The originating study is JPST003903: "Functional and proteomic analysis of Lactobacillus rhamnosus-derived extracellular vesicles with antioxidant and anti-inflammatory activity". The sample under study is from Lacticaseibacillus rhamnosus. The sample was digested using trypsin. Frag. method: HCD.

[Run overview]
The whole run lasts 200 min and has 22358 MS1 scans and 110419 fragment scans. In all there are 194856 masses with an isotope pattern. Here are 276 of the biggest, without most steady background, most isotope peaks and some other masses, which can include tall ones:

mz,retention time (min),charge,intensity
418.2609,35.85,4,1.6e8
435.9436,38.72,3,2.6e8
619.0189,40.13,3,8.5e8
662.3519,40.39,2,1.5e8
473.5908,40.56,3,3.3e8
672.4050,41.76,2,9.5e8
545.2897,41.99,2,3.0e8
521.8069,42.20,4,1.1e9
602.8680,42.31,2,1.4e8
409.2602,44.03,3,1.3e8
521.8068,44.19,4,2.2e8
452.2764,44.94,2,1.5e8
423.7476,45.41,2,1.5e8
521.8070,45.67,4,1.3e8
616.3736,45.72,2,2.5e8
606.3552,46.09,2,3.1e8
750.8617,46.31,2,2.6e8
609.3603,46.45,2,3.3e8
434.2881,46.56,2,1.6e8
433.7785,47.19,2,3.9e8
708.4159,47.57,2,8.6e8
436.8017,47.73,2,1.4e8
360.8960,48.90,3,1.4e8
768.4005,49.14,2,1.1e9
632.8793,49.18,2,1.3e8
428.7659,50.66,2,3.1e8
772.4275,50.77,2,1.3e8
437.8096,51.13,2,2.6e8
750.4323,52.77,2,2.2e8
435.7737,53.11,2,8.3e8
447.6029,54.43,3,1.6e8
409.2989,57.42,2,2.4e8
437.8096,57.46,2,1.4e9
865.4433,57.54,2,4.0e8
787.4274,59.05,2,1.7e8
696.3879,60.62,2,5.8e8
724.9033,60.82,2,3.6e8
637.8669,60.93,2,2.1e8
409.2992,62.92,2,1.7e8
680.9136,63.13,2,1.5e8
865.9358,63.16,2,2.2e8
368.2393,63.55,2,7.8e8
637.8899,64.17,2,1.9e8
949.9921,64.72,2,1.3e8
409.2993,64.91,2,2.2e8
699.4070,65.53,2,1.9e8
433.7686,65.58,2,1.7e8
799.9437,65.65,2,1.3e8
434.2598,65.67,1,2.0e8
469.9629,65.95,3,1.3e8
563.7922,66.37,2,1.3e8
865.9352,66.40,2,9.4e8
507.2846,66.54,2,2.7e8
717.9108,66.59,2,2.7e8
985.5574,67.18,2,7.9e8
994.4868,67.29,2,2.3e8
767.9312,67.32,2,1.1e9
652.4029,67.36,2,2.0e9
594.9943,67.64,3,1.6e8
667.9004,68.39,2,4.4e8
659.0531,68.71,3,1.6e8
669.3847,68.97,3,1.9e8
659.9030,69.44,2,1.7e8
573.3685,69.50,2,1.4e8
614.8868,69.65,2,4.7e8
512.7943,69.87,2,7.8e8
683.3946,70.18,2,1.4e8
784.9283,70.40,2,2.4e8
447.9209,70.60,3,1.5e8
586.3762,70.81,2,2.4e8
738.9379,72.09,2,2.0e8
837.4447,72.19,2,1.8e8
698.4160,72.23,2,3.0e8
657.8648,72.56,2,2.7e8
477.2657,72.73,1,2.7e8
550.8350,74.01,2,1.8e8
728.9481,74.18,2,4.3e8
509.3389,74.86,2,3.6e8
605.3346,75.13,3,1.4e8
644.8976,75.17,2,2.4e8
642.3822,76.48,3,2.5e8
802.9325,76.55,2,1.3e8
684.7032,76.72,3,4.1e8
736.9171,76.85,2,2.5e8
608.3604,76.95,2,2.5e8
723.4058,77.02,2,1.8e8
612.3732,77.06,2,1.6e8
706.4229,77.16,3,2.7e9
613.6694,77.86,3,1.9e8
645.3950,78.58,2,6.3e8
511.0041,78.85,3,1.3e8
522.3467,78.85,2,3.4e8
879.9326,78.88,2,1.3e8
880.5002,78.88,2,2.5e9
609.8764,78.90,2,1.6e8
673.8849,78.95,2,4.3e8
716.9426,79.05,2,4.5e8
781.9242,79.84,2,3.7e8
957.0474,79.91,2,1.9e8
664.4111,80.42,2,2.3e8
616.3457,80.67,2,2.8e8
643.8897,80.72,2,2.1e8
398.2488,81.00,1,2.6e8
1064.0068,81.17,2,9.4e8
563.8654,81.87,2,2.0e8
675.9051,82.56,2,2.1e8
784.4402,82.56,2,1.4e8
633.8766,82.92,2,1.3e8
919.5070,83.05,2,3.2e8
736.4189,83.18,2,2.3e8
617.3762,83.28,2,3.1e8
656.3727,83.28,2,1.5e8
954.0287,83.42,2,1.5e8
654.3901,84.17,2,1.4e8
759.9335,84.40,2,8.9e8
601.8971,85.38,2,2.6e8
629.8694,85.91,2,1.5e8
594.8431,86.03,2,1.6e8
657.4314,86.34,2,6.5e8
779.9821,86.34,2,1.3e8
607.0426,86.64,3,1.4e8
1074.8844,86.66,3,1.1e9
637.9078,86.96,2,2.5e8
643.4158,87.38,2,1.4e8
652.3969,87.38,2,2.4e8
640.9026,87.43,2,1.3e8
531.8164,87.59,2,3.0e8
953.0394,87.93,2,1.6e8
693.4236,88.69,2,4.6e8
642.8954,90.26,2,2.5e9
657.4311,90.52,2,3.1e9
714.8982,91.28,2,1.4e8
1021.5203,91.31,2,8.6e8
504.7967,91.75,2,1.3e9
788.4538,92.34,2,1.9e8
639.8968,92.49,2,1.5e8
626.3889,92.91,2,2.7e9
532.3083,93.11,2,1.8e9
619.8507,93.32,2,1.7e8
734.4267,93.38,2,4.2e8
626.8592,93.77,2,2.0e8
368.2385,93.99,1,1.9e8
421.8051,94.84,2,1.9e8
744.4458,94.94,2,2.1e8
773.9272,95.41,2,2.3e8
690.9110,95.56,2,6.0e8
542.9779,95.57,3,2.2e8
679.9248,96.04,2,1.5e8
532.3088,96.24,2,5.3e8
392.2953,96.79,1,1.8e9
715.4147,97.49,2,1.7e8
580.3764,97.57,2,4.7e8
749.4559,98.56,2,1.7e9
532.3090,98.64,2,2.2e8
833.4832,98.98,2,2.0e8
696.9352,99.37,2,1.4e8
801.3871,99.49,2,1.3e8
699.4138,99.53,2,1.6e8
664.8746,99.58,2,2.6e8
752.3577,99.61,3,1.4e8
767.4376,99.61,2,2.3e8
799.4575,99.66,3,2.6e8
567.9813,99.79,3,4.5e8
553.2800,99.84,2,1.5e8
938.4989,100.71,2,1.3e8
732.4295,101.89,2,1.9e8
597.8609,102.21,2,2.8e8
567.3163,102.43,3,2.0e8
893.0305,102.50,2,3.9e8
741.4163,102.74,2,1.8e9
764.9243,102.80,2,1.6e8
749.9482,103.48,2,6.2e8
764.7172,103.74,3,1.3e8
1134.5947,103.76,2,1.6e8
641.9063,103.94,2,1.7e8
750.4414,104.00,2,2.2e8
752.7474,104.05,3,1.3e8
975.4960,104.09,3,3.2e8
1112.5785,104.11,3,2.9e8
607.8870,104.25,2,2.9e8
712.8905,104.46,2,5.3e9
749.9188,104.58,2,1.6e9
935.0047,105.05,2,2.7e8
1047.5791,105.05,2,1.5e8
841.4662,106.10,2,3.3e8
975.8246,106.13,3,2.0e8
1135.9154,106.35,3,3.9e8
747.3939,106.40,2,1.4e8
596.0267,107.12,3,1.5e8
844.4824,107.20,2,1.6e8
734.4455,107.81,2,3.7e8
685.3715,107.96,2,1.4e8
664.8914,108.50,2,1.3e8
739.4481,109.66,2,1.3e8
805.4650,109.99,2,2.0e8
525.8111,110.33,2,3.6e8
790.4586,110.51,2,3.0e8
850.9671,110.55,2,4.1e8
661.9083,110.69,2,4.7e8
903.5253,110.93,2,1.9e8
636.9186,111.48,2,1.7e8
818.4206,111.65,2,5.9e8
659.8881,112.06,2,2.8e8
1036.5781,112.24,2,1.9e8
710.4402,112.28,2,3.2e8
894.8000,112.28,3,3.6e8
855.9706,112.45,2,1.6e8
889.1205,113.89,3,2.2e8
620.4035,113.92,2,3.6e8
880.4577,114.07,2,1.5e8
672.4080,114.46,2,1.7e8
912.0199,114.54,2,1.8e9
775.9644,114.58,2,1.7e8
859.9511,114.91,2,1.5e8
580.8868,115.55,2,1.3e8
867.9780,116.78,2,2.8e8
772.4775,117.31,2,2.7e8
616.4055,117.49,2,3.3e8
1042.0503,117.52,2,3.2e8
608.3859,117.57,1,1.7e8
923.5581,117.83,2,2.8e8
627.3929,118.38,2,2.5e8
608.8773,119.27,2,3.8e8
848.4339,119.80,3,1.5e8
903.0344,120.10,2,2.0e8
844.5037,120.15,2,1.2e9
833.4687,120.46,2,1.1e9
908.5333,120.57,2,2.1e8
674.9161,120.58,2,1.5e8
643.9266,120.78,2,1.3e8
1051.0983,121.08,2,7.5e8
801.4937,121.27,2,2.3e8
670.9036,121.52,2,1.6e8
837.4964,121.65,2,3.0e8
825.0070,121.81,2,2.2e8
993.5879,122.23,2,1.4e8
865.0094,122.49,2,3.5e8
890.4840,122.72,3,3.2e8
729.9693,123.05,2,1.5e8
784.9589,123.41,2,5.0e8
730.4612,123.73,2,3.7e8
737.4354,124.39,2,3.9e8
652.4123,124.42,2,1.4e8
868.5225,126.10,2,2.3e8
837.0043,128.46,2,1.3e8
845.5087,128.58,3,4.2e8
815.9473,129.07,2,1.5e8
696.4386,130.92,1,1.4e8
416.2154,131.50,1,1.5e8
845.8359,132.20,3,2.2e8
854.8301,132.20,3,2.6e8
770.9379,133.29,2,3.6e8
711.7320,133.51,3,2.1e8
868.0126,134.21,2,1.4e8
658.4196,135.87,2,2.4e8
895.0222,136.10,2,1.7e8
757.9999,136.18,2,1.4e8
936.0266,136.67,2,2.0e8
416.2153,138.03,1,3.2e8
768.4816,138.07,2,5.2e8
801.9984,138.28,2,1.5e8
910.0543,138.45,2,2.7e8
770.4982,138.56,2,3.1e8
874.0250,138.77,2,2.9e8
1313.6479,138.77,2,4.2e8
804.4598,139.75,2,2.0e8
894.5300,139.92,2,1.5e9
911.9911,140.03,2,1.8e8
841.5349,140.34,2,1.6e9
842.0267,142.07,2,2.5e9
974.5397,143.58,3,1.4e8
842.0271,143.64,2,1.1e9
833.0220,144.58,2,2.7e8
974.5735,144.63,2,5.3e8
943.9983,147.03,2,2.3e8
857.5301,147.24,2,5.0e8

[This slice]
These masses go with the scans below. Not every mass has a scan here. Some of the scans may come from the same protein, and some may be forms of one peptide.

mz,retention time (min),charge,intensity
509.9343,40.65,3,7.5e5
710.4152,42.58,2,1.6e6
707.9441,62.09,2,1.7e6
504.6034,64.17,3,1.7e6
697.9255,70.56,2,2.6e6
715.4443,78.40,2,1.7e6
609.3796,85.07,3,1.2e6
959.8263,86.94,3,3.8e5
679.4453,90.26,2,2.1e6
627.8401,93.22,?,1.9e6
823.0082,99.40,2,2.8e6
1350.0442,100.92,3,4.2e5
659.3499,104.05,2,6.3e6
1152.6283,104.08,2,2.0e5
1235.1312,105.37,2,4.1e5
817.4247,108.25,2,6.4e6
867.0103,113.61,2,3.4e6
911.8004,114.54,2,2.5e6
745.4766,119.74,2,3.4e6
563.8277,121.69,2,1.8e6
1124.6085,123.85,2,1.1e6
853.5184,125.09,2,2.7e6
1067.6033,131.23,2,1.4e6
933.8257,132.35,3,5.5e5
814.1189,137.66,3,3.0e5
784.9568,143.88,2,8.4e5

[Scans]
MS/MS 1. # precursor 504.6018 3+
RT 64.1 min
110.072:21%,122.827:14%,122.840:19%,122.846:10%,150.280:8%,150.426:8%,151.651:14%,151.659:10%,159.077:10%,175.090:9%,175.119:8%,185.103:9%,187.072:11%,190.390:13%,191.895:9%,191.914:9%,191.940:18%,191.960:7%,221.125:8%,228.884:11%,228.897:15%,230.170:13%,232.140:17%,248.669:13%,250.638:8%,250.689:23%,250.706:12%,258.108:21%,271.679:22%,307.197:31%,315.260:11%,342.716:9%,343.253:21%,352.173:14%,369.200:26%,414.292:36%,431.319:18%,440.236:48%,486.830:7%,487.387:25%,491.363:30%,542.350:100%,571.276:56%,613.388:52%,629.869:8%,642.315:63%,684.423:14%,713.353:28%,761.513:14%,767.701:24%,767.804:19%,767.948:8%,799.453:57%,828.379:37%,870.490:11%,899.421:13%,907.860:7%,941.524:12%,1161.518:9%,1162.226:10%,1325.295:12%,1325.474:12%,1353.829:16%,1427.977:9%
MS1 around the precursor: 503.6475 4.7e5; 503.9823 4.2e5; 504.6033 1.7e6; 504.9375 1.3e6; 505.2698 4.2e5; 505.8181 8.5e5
Peptide call: [TMT6plex]-IAQAADAAMAHGR, 99%
Identified fragments:
110.072 → imm(H)
159.077 → internal AD-28
175.119 → y1
185.103 → y3^2+
187.072 → internal AD
230.170 → intact tag
232.140 → y2
258.108 → internal AAD
315.260 → a1
343.253 → b1
352.173 → y3-17
369.200 → y3
414.292 → b2
440.236 → y4
542.350 → b3
571.276 → y5
613.388 → b4
642.315 → y6
684.423 → b5
713.353 → y7
799.453 → b6
828.379 → y8
870.490 → b7
899.421 → y9
941.524 → b8

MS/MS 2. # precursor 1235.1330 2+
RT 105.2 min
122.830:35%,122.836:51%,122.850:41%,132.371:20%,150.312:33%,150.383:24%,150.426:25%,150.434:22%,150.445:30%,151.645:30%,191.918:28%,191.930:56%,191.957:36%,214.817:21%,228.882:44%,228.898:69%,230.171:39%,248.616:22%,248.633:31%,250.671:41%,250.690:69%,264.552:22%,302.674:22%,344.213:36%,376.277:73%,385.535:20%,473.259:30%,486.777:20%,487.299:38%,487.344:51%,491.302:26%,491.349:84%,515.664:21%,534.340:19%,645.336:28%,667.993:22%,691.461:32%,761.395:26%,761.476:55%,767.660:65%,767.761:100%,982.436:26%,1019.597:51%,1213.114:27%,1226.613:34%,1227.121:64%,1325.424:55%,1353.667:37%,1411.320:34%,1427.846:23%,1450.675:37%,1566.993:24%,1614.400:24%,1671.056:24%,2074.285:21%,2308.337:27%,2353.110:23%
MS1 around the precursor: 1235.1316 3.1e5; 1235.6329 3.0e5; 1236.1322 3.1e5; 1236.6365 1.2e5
Peptide call: [TMT6plex]-NEATTAQNEFDQAETTLK[TMT6plex], 80%
Identified fragments:
230.171 → intact tag
344.213 → b1
376.277 → y1
473.259 → b2
645.336 → b4
691.461 → y4
1019.597 → y7
1226.613 → parent-17^2+
1227.121 → parent-17^2+ isotope
1450.675 → b11

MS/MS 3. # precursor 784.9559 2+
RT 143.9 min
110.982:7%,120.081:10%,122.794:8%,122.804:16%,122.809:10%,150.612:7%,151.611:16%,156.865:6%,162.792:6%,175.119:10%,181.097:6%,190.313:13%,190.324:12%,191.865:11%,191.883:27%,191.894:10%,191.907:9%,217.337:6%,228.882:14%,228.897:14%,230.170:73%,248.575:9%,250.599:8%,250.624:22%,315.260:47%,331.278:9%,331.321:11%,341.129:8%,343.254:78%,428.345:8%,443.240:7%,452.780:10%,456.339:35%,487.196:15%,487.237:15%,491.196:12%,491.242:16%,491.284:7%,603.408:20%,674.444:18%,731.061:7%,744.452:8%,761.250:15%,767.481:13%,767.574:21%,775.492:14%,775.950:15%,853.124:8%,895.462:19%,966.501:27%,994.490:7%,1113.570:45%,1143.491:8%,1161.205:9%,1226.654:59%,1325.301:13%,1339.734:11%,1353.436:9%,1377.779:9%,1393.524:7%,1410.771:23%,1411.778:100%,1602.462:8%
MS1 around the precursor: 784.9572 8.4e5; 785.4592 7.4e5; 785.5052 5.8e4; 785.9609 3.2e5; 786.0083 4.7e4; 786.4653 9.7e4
Peptide call: [TMT6plex]-IIFATFASNISR, 99%
Identified fragments:
120.081 → imm(F)
175.119 → y1
230.170 → intact tag
315.260 → a1
343.254 → b1
428.345 → a2
456.339 → b2
603.408 → b3
674.444 → b4
775.492 → b5
775.950 → parent-18^2+
895.462 → y8
966.501 → y9
1113.570 → y10
1226.654 → y11

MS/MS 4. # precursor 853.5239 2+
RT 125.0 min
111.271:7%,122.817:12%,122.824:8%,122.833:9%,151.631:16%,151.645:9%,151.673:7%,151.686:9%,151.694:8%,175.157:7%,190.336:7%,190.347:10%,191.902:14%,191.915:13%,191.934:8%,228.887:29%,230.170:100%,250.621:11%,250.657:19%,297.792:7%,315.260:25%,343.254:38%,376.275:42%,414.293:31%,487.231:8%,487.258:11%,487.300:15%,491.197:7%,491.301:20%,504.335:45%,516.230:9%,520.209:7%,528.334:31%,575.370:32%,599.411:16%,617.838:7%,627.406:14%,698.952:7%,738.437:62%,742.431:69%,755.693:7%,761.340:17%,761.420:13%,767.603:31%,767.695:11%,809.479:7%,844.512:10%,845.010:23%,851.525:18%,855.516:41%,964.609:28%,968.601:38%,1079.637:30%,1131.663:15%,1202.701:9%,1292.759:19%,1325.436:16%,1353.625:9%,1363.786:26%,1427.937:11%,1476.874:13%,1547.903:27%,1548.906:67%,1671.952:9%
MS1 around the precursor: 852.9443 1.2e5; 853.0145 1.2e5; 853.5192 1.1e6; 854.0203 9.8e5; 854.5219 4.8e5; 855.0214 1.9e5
Peptide call: [TMT6plex]-IANVDLIYAGAK[TMT6plex], 90%
Identified fragments:
230.170 → intact tag
315.260 → a1
343.254 → b1
376.275 → y1
414.293 → b2
504.335 → y3
528.334 → b3
575.370 → y4
599.411 → a4
627.406 → b4
738.437 → y5
742.431 → b5
844.512 → parent-18^2+
845.010 → parent-17^2+
851.525 → y6
855.516 → b6
964.609 → y7
968.601 → b7
1079.637 → y8
1131.663 → b8
1202.701 → b9
1292.759 → y10
1363.786 → y11

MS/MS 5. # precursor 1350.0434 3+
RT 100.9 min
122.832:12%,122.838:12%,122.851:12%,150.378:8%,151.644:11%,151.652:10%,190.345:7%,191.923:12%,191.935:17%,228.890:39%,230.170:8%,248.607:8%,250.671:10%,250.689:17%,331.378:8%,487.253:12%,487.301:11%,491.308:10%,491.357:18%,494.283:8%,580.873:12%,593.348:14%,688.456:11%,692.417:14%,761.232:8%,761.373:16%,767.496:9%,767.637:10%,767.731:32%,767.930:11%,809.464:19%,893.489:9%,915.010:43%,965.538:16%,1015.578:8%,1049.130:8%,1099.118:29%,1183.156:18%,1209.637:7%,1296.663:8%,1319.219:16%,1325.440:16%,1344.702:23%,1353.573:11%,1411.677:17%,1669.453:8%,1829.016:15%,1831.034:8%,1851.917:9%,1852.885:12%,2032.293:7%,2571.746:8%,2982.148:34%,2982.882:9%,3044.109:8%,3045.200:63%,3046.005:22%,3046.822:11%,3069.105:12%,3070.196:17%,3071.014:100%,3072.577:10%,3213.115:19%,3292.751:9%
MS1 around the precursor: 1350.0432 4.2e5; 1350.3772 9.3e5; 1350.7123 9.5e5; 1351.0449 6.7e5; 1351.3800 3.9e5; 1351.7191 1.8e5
Peptide call: [TMT6plex]-YTVVGGSTGGTSN[Deamidated]GGASPAPAVTPNPGSTDK[TMT6plex]DALQK[TMT6plex], 90%
Identified fragments:
230.170 → intact tag
487.301 → y2-17
494.283 → b2
580.873 → y6^2+
593.348 → b3
688.456 → y4
692.417 → b4
809.464 → y11^2+
893.489 → b7
915.010 → y13^2+
965.538 → y14^2+
1099.118 → y17^2+
1183.156 → y19^2+
1209.637 → b11
1296.663 → b12
1319.219 → y23^2+
1411.677 → b13
1829.016 → y13
1851.917 → b19

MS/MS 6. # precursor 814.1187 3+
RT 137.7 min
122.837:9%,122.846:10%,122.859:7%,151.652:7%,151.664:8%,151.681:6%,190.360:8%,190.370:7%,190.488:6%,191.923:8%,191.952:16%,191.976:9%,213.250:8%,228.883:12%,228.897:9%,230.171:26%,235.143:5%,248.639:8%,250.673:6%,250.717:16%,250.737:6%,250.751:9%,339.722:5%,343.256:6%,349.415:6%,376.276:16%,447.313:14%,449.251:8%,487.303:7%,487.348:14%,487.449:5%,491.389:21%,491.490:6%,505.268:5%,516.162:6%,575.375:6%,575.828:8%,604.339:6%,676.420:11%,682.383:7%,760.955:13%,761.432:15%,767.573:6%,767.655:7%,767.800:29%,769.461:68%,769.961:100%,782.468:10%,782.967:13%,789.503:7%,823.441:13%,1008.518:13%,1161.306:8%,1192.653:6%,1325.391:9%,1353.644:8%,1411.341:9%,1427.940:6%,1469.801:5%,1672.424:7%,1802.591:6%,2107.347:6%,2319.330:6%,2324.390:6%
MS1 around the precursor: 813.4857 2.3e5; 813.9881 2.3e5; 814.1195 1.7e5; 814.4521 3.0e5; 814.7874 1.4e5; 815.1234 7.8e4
Peptide call: [TMT6plex]-LTSYEGQLADATTALTQAK[TMT6plex], 90%
Identified fragments:
230.171 → intact tag
343.256 → b1
376.276 → y1
447.313 → y2
575.375 → y3
676.420 → y4
789.503 → y5
823.441 → b5
1008.518 → b7
1192.653 → b9

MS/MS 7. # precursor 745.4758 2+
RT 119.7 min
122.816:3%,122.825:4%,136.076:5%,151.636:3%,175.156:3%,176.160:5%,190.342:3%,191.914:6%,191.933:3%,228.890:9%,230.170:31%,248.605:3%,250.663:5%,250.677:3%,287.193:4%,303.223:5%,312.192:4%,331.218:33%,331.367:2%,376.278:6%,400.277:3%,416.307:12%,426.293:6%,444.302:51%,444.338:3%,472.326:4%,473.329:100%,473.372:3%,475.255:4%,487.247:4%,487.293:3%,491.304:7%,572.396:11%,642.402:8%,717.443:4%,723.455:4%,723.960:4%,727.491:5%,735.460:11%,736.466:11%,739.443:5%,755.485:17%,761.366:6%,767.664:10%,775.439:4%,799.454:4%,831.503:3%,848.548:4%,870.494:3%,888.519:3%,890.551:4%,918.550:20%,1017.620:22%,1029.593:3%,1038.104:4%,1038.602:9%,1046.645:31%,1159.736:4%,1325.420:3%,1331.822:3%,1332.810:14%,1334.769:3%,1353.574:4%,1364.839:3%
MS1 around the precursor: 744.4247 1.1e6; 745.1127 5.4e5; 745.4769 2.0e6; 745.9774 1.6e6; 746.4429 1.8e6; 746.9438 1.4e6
Peptide call: [TMT6plex]-TLPTIYVPK[TMT6plex], 99%
Identified fragments:
136.076 → imm(Y)
230.170 → intact tag
303.223 → a1
312.192 → internal LPT
331.218 → b1
376.278 → y1
416.307 → a2
426.293 → b2-18
444.302 → b2
473.329 → y2
475.255 → internal PTIY
572.396 → y3
642.402 → b4
727.491 → a5
735.460 → y4
736.466 → parent-18^2+
755.485 → b5
848.548 → y5
890.551 → a6
918.550 → b6
1017.620 → b7
1046.645 → y7
1159.736 → y8

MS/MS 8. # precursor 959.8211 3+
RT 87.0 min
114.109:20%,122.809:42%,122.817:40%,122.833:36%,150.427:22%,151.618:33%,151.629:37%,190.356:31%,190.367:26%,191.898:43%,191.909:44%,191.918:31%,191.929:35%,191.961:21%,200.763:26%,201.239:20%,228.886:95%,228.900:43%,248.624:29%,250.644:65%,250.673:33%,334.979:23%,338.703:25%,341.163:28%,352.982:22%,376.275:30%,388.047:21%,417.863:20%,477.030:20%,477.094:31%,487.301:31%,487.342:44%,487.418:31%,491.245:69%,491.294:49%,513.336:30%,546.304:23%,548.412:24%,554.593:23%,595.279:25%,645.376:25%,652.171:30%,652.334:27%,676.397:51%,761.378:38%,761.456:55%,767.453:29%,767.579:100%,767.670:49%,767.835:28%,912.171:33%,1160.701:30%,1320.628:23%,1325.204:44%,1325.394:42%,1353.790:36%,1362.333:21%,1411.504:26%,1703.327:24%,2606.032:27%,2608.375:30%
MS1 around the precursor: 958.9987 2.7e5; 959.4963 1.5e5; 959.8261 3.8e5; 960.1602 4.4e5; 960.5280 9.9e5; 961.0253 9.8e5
Peptide call: [TMT6plex]-SVQTSSN[Deamidated]GDTITTYTTTNVYHK[TMT6plex], 65%
Identified fragments:
338.703 → y3^2+
376.275 → y1
513.336 → y2
546.304 → y7^2+
645.376 → b4
676.397 → y3

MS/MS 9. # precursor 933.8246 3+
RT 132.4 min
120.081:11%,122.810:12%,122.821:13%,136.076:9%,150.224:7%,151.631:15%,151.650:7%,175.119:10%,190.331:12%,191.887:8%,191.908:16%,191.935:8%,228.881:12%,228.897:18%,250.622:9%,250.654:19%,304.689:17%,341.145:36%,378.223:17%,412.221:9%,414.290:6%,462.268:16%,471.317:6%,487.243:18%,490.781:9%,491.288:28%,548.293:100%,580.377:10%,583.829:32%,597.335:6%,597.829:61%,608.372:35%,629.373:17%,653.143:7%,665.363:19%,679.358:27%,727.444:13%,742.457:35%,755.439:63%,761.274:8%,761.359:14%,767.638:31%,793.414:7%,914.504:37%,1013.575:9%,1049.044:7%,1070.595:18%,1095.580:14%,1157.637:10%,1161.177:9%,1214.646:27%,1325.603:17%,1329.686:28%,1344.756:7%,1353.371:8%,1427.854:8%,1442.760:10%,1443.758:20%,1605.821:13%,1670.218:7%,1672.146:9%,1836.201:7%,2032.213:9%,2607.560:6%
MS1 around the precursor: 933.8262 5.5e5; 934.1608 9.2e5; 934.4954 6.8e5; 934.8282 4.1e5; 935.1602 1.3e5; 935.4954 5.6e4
Peptide call: [TMT6plex]-IAGHFPAGDVYIDGSGVGDIGNAVIR, 99%
Identified fragments:
120.081 → imm(F)
136.076 → imm(Y)
175.119 → y1
304.689 → b4^2+
341.145 → internal PAGD
378.223 → b5^2+
414.290 → b2
462.268 → b7^2+
471.317 → b3
490.781 → b8^2+
548.293 → b9^2+
580.377 → a4
597.829 → b10^2+
608.372 → b4
629.373 → y6
679.358 → b11^2+
727.444 → a5
742.457 → y7
755.439 → b5
793.414 → b13^2+
914.504 → y9
1013.575 → y10
1070.595 → y11
1095.580 → b9
1157.637 → y12
1214.646 → y13
1329.686 → y14
1442.760 → y15
1605.821 → y16

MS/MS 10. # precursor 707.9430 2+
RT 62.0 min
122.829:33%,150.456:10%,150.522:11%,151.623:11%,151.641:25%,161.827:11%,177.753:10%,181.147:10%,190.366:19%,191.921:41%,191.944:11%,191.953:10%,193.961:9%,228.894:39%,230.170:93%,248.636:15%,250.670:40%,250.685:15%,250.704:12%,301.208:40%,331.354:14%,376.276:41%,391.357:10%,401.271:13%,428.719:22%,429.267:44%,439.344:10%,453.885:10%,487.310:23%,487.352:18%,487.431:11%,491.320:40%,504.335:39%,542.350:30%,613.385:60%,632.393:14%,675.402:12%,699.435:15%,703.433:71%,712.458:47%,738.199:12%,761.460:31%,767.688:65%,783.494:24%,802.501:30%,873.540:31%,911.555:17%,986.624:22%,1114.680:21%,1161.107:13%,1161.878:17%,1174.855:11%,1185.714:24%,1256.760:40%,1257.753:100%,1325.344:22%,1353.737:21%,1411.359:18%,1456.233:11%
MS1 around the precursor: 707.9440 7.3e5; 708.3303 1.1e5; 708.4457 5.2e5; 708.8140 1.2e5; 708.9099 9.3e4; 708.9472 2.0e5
Peptide call: [TMT6plex]-AQLAVAQQK[TMT6plex], 99%
Identified fragments:
230.170 → intact tag
301.208 → b1
376.276 → y1
401.271 → a2
429.267 → b2
487.310 → y2-17
504.335 → y2
542.350 → b3
613.385 → b4
632.393 → y3
699.435 → parent-17^2+
703.433 → y4
712.458 → b5
783.494 → b6
802.501 → y5
873.540 → y6
911.555 → b7
986.624 → y7
1114.680 → y8

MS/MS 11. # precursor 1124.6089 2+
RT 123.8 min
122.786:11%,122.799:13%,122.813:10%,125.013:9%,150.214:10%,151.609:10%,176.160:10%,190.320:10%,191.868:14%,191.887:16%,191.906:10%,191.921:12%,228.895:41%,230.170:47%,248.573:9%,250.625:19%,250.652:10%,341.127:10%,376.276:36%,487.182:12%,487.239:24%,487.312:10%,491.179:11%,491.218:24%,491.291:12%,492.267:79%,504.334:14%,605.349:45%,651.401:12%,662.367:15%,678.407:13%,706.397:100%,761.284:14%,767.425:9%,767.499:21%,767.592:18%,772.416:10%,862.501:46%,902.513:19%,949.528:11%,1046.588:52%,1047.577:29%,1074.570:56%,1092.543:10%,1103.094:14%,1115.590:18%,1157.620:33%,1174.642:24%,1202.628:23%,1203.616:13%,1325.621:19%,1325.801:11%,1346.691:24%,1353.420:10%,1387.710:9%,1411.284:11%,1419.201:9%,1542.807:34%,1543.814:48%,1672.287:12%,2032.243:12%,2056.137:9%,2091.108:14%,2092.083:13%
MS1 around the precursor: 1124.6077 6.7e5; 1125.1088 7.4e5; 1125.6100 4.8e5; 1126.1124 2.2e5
Peptide call: [TMT6plex]-FDLTPVGDQPSPNFQK[TMT6plex], 99%
Identified fragments:
230.170 → intact tag
376.276 → y1
487.312 → y2-17
492.267 → b2
504.334 → y2
605.349 → b3
651.401 → y3
678.407 → a4
706.397 → b4
862.501 → y5
902.513 → b6
949.528 → y6
1046.588 → y7
1074.570 → b8
1115.590 → parent-18^2+
1157.620 → y8-17
1174.642 → y8
1202.628 → b9
1346.691 → y10
1542.807 → y12
1543.814 → y12 isotope

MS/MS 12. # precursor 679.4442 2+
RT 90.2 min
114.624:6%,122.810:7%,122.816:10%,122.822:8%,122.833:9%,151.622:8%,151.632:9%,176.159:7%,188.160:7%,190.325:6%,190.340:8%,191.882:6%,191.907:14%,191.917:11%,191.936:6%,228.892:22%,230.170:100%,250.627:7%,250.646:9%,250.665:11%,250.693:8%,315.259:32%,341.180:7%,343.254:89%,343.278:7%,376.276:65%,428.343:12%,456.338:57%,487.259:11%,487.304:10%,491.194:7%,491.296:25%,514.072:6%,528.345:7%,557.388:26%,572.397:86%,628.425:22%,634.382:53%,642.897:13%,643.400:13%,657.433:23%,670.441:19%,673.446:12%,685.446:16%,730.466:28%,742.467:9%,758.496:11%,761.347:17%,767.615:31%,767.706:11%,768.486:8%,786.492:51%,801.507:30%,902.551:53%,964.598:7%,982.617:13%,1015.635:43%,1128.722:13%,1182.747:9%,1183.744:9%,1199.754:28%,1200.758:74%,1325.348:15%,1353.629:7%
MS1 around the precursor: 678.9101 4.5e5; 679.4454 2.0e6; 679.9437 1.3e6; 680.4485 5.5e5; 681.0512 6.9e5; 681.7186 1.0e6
Peptide call: [TMT6plex]-LITAGTPVK[TMT6plex], 99%
Identified fragments:
230.170 → intact tag
315.259 → a1
343.254 → b1
376.276 → y1
428.343 → a2
456.338 → b2
557.388 → b3
572.397 → y3
628.425 → b4
670.441 → parent-18^2+
673.446 → y4
685.446 → b5
730.466 → y5
758.496 → a6
768.486 → b6-18
786.492 → b6
801.507 → y6
902.551 → y7
964.598 → b8-18
982.617 → b8
1015.635 → y8

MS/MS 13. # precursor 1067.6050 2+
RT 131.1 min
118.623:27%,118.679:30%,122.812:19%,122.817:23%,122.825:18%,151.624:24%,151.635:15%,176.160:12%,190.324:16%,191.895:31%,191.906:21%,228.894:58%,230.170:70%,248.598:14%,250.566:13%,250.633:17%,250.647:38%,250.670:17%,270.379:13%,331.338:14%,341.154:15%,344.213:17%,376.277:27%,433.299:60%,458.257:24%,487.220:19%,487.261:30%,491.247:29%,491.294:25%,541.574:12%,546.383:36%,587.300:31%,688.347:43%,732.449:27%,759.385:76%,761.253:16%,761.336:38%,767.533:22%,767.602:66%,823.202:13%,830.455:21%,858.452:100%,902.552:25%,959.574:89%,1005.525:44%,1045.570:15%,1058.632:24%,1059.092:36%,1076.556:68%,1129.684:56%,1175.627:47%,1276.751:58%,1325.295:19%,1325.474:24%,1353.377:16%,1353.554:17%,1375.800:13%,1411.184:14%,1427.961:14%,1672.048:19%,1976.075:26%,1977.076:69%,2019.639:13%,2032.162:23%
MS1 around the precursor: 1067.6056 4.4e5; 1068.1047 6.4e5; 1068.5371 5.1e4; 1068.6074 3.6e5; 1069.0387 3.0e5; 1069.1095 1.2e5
Peptide call: [TMT6plex]-NNETAVFAVGGLGEIGK[TMT6plex], 99%
Identified fragments:
230.170 → intact tag
344.213 → b1
376.277 → y1
433.299 → y2
458.257 → b2
546.383 → y3
587.300 → b3
688.347 → b4
732.449 → y5
759.385 → b5
830.455 → y15-17^2+
858.452 → b6
902.552 → y7
959.574 → y8
1005.525 → b7
1059.092 → parent-17^2+
1076.556 → b8
1129.684 → y10
1175.627 → b9
1276.751 → y11

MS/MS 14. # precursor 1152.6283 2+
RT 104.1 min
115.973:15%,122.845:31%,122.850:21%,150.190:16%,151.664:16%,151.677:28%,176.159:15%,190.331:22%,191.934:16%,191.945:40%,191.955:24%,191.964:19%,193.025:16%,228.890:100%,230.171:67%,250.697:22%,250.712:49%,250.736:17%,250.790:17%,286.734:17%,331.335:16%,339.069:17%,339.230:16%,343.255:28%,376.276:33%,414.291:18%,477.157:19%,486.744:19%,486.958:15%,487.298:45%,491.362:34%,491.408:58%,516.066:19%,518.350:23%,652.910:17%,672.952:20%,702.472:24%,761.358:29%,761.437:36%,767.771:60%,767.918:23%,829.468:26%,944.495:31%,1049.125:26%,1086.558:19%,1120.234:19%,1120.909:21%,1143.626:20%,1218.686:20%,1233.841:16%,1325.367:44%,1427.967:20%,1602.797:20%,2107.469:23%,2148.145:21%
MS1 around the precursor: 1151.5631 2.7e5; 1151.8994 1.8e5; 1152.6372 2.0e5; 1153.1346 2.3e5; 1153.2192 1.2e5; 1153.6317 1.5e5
Peptide call: [TMT6plex]-LATAQDDAATAQTDLAAAK[TMT6plex], 90%
Identified fragments:
230.171 → intact tag
343.255 → b1
376.276 → y1
414.291 → b2
518.350 → y3
702.472 → y5
829.468 → b6
944.495 → b7
1086.558 → b9
1143.626 → parent-18^2+
1218.686 → y10
1602.797 → b14

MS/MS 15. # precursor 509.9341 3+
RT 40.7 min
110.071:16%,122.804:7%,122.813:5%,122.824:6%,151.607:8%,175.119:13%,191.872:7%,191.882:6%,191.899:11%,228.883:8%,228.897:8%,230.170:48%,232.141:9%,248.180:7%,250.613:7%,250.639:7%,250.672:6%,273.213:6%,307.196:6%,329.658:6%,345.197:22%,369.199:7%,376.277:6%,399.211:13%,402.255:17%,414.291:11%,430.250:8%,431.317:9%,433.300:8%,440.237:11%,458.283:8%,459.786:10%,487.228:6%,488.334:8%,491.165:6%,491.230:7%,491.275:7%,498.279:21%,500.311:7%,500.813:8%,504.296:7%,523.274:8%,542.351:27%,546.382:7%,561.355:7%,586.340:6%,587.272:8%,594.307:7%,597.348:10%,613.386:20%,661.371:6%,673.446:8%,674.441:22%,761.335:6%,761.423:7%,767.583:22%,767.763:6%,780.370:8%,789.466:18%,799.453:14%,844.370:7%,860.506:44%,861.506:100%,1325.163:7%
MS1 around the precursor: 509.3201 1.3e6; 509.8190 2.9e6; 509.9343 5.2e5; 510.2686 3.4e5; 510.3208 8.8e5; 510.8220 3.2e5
Against scan 1, this peptide measures about 16.00 Da heavier. The peaks in common include that scan's b2, b3, b4, b6, y1, y2, y3 and y4. Moved by the same mass: scan 1's y5 to 587.272, y8 to 844.370.
Peptide call: [TMT6plex]-IAQAADAAM[Oxidation]AHGR, 99%
Identified fragments:
110.071 → imm(H)
175.119 → y1
230.170 → intact tag
232.141 → y2
329.658 → y6^2+
369.199 → y3
414.291 → b2
440.237 → y4
523.274 → y5-64
542.351 → b3
587.272 → y5
594.307 → y6-64
613.386 → b4
780.370 → y8-64
799.453 → b6
844.370 → y8

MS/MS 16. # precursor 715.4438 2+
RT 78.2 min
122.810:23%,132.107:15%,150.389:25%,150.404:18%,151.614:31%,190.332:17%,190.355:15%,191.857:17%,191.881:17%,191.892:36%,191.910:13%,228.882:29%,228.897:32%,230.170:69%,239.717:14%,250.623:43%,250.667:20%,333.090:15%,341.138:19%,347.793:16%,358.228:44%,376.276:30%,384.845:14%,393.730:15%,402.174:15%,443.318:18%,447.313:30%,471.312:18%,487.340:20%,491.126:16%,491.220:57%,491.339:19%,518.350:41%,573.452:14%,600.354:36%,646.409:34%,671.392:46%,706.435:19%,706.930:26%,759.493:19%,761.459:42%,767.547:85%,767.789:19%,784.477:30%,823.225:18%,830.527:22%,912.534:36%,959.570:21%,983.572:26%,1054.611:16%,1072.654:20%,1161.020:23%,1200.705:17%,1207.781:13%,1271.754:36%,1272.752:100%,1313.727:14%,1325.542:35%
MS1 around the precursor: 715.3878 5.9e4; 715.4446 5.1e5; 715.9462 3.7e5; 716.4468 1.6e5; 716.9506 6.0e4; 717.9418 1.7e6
Peptide call: [TMT6plex]-QLEAIQAAK[TMT6plex], 99%
Identified fragments:
230.170 → intact tag
358.228 → b1
376.276 → y1
443.318 → a2
447.313 → y2
471.312 → b2
518.350 → y3
600.354 → b3
646.409 → y4
671.392 → b4
706.435 → parent-18^2+
706.930 → parent-17^2+
759.493 → y5
784.477 → b5
830.527 → y6
912.534 → b6
959.570 → y7
983.572 → b7
1054.611 → b8
1072.654 → y8

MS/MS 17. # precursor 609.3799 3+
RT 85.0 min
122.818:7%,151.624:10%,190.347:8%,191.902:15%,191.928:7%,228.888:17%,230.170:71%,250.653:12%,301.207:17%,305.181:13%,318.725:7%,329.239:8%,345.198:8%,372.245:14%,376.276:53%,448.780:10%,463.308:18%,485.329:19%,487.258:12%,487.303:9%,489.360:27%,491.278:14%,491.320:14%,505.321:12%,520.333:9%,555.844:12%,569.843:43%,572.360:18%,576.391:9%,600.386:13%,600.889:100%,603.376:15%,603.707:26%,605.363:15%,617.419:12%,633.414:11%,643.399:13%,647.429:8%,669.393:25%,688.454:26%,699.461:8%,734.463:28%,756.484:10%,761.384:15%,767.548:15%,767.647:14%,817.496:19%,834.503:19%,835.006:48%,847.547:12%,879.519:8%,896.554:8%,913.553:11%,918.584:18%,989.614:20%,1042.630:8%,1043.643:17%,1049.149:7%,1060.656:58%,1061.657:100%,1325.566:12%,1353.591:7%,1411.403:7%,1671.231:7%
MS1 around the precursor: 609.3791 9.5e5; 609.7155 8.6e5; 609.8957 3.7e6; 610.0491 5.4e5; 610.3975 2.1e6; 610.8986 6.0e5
Peptide call: [TMT6plex]-VRPVSQIEAQIK[TMT6plex], 99%
Identified fragments:
230.170 → intact tag
329.239 → b1
376.276 → y1
448.780 → b6^2+
489.360 → y2
505.321 → b7^2+
569.843 → b8^2+
600.386 → y3-17
603.376 → parent-18^3+
603.707 → parent-17^3+
605.363 → b9^2+
617.419 → y3
669.393 → b10^2+
688.454 → y4
817.496 → y5
879.519 → b6-17
896.554 → b6
913.553 → y6-17

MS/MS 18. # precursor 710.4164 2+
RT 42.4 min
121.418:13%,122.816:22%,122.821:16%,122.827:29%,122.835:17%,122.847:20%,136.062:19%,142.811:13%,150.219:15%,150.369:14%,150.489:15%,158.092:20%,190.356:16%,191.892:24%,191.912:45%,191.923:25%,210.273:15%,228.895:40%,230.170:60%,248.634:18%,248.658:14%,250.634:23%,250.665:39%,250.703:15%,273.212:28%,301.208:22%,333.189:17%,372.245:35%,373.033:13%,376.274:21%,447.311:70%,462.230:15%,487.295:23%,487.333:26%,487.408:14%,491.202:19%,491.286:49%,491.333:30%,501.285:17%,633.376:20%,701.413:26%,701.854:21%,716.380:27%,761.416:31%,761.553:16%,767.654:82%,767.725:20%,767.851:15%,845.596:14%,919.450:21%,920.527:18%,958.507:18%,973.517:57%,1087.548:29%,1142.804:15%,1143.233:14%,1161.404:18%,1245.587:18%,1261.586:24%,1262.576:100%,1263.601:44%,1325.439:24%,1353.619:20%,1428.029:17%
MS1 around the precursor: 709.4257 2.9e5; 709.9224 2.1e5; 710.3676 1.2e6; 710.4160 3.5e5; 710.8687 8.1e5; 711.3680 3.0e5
Peptide call: [TMT6plex]-AAQTSVADAK[TMT6plex], 80%
Identified fragments:
230.170 → intact tag
273.212 → a1
301.208 → b1
372.245 → b2
376.274 → y1
447.311 → y2
633.376 → y4
701.413 → parent-18^2+
920.527 → y7
973.517 → b8
Probable co-eluting peptide: [TMT6plex]-AAETNLEEASR [z=2] - y3 333.189, y4 462.230, b3 501.285, b5 716.380, y8 919.450, b7 958.507, b8 1087.548

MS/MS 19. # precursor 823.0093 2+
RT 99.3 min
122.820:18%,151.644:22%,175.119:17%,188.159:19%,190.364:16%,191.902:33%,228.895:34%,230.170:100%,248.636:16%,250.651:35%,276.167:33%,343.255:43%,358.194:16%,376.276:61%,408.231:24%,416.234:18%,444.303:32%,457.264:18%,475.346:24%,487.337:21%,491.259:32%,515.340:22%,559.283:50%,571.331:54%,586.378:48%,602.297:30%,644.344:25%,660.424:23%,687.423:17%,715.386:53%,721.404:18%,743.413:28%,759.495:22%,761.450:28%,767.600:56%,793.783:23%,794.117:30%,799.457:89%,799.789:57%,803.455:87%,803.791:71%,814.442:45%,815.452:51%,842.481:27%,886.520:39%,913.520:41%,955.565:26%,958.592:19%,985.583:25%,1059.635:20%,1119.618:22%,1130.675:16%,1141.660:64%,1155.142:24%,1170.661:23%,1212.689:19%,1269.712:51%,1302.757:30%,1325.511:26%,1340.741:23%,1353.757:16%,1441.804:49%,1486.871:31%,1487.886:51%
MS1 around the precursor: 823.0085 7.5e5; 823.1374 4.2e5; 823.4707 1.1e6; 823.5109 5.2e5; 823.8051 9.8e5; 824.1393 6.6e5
Peptide call: [TMT6plex]-LTAATQAVNAVK[TMT6plex], 99%
Identified fragments:
230.170 → intact tag
343.255 → b1
376.276 → y1
444.303 → b2
475.346 → y2
515.340 → b3
586.378 → b4
660.424 → y4
687.423 → b5
759.495 → y5
886.520 → b7
958.592 → y7
985.583 → b8
1059.635 → y8
1130.675 → y9
1170.661 → b10
1302.757 → y11

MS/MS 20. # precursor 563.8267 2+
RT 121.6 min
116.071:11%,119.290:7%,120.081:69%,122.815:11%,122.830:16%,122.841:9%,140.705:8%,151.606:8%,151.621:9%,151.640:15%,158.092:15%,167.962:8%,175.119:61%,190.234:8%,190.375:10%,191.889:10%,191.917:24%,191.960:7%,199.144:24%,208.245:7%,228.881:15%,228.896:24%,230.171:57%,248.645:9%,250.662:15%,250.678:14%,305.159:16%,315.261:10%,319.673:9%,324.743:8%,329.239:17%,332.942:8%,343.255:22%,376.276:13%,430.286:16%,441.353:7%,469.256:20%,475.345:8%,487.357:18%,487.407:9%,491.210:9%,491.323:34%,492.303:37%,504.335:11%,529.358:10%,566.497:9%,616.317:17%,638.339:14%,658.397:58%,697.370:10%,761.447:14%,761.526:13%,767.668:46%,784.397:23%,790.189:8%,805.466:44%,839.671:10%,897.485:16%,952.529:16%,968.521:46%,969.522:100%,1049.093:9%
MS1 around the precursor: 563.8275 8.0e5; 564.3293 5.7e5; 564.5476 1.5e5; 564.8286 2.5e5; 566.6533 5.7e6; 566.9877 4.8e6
Peptide call: [TMT6plex]-LSVEFFR, 98%
Identified fragments:
120.081 → imm(F)
158.092 → y1-17
175.119 → y1
230.171 → intact tag
305.159 → y2-17
315.261 → a1
343.255 → b1
430.286 → b2
469.256 → y3
529.358 → b3
658.397 → b4
697.370 → y5
784.397 → y6
805.466 → b5
952.529 → b6

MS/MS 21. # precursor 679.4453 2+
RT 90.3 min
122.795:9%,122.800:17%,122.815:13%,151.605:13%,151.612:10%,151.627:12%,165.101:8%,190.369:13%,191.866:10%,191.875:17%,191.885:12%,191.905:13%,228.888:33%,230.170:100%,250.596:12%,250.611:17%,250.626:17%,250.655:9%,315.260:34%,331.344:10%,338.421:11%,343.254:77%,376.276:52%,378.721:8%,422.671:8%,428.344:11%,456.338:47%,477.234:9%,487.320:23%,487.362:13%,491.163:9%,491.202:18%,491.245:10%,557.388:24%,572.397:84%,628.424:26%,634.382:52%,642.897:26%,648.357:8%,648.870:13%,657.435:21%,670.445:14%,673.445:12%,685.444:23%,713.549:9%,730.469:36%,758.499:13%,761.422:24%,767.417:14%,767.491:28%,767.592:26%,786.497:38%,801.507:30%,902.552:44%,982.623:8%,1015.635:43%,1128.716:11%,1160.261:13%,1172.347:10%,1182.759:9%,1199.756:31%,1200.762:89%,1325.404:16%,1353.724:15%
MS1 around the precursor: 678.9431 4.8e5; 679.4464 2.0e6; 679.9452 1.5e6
Same precursor as scan 12 and at about the same time. The peaks in common include that scan's b8, y1, y3, y4, y5, y6, y7 and y8.
Peptide call: [TMT6plex]-LITAGTPVK[TMT6plex], 99%
Identified fragments:
230.170 → intact tag
315.260 → a1
343.254 → b1
376.276 → y1
428.344 → a2
456.338 → b2
557.388 → b3
572.397 → y3
628.424 → b4
670.445 → parent-18^2+
673.445 → y4
685.444 → b5
730.469 → y5
758.499 → a6
786.497 → b6
801.507 → y6
902.552 → y7
982.623 → b8
1015.635 → y8

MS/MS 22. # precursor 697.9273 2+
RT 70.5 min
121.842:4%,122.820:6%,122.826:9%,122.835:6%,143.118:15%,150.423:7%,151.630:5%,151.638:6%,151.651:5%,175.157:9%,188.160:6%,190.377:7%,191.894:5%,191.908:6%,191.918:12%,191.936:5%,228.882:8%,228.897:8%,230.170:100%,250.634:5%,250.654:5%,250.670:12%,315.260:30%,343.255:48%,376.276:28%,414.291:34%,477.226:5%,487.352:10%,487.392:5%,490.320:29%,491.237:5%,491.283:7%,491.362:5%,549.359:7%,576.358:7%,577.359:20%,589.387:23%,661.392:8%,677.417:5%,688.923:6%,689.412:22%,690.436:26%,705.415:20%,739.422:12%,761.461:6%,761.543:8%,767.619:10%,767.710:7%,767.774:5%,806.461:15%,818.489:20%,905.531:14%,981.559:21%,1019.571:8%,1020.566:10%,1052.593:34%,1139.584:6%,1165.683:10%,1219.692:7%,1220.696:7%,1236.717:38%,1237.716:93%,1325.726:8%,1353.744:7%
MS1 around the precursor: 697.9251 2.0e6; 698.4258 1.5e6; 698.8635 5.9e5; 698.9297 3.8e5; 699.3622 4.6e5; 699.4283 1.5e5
Peptide call: [TMT6plex]-IAYQTVNK[TMT6plex], 99%
Identified fragments:
230.170 → intact tag
315.260 → a1
343.255 → b1
376.276 → y1
414.291 → b2
490.320 → y2
491.283 → y6^2+
549.359 → a3
577.359 → b3
589.387 → y3
677.417 → a4
688.923 → parent-18^2+
689.412 → parent-17^2+
690.436 → y4
705.415 → b4
806.461 → b5
818.489 → y5
905.531 → b6
981.559 → y6
1019.571 → b7
1020.566 → b7 isotope
1052.593 → y7

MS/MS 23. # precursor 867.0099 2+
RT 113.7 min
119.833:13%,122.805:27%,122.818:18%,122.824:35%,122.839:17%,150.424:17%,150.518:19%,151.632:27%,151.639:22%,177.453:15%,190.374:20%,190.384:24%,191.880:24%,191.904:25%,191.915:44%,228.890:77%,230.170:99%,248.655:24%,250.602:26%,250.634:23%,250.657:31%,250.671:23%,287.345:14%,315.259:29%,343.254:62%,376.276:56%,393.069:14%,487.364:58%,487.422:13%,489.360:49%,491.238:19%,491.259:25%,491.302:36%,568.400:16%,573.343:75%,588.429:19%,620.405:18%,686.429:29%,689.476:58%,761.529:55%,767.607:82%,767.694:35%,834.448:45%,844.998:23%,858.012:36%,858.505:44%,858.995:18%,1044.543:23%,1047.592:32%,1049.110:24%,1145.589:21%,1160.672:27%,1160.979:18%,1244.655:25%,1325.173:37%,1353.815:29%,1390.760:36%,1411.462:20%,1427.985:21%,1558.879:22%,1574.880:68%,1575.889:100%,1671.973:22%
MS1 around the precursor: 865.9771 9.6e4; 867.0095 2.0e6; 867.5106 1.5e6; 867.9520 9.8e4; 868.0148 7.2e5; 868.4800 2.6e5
Peptide call: [TMT6plex]-LTEINEDTVLK[TMT6plex], 99%
Identified fragments:
230.170 → intact tag
315.259 → a1
343.254 → b1
376.276 → y1
489.360 → y2
573.343 → b3
588.429 → y3
686.429 → b4
689.476 → y4
1044.543 → b7
1047.592 → y7
1145.589 → b8
1160.672 → y8
1244.655 → b9
1390.760 → y10

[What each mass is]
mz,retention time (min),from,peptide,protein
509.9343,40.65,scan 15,[TMT6plex]-IAQAADAAM[Oxidation]AHGR,rnj
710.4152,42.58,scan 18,[TMT6plex]-AAQTSVADAK[TMT6plex] (uncertain),"Peptidoglycan-binding protein LysM (A0AAX0K0S0), if the peptide is right"
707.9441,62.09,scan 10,[TMT6plex]-AQLAVAQQK[TMT6plex],Peptidoglycan-binding protein LysM (A0AAX0K0S0)
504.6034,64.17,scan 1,[TMT6plex]-IAQAADAAMAHGR,rnj
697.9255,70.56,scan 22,[TMT6plex]-IAYQTVNK[TMT6plex],Peptidoglycan-binding protein LysM (A0AAX0K0S0)
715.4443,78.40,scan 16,[TMT6plex]-QLEAIQAAK[TMT6plex],Peptidoglycan-binding protein LysM (A0AAX0K0S0)
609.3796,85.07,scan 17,[TMT6plex]-VRPVSQIEAQIK[TMT6plex],Peptidoglycan-binding protein LysM (A0AAX0K0S0)
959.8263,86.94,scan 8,[TMT6plex]-SVQTSSN[Deamidated]GDTITTYTTTNVYHK[TMT6plex] (uncertain),"Peptidoglycan-binding protein LysM (A0AAX0K0S0), if the peptide is right"
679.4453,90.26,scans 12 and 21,[TMT6plex]-LITAGTPVK[TMT6plex],Peptidoglycan-binding protein LysM (A0AAX0K0S0)
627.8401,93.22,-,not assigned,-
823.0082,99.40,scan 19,[TMT6plex]-LTAATQAVNAVK[TMT6plex],Peptidoglycan-binding protein LysM (A0AAX0K0S0)
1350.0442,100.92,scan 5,[TMT6plex]-YTVVGGSTGGTSN[Deamidated]GGASPAPAVTPNPGSTDK[TMT6plex]DALQK[TMT6plex],Peptidoglycan-binding protein LysM (A0AAX0K0S0)
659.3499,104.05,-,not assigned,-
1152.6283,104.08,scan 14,[TMT6plex]-LATAQDDAATAQTDLAAAK[TMT6plex],Peptidoglycan-binding protein LysM (A0AAX0K0S0)
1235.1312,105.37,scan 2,[TMT6plex]-NEATTAQNEFDQAETTLK[TMT6plex] (uncertain),"Peptidoglycan-binding protein LysM (A0AAX0K0S0), if the peptide is right"
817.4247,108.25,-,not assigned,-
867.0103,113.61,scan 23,[TMT6plex]-LTEINEDTVLK[TMT6plex],rnj
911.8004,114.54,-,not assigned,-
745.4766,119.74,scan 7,[TMT6plex]-TLPTIYVPK[TMT6plex],Peptidoglycan-binding protein LysM (A0AAX0K0S0)
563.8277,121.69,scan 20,[TMT6plex]-LSVEFFR,rnj
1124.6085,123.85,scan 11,[TMT6plex]-FDLTPVGDQPSPNFQK[TMT6plex],rnj
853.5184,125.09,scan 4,[TMT6plex]-IANVDLIYAGAK[TMT6plex],Peptidoglycan-binding protein LysM (A0AAX0K0S0)
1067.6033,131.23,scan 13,[TMT6plex]-NNETAVFAVGGLGEIGK[TMT6plex],rnj
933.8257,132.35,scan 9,[TMT6plex]-IAGHFPAGDVYIDGSGVGDIGNAVIR,rnj
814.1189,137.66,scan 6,[TMT6plex]-LTSYEGQLADATTALTQAK[TMT6plex],Peptidoglycan-binding protein LysM (A0AAX0K0S0)
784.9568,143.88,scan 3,[TMT6plex]-IIFATFASNISR,rnj

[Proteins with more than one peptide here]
- Scans 1, 3, 9, 11, 13, 15, 20 and 23: 7 peptides of Ribonuclease J (rnj, A0AAX0K2T1). These scans cover residues 7-23, 121-131, 135-141, 169-184, 230-254 and 435-460 of its 560 residues.
- Scans 4, 5, 6, 7, 10, 12, 14, 16, 17, 19, 21 and 22: 11 peptides of Peptidoglycan-binding protein LysM (BWR10_09340, A0AAX0K0S0). These scans cover residues 76-87, 129-140, 184-228, 360-387, 397-408, 475-493, 521-529, 554-562 and 585-592 of its 1200 residues. Scans 2, 8 and 18 may belong here too.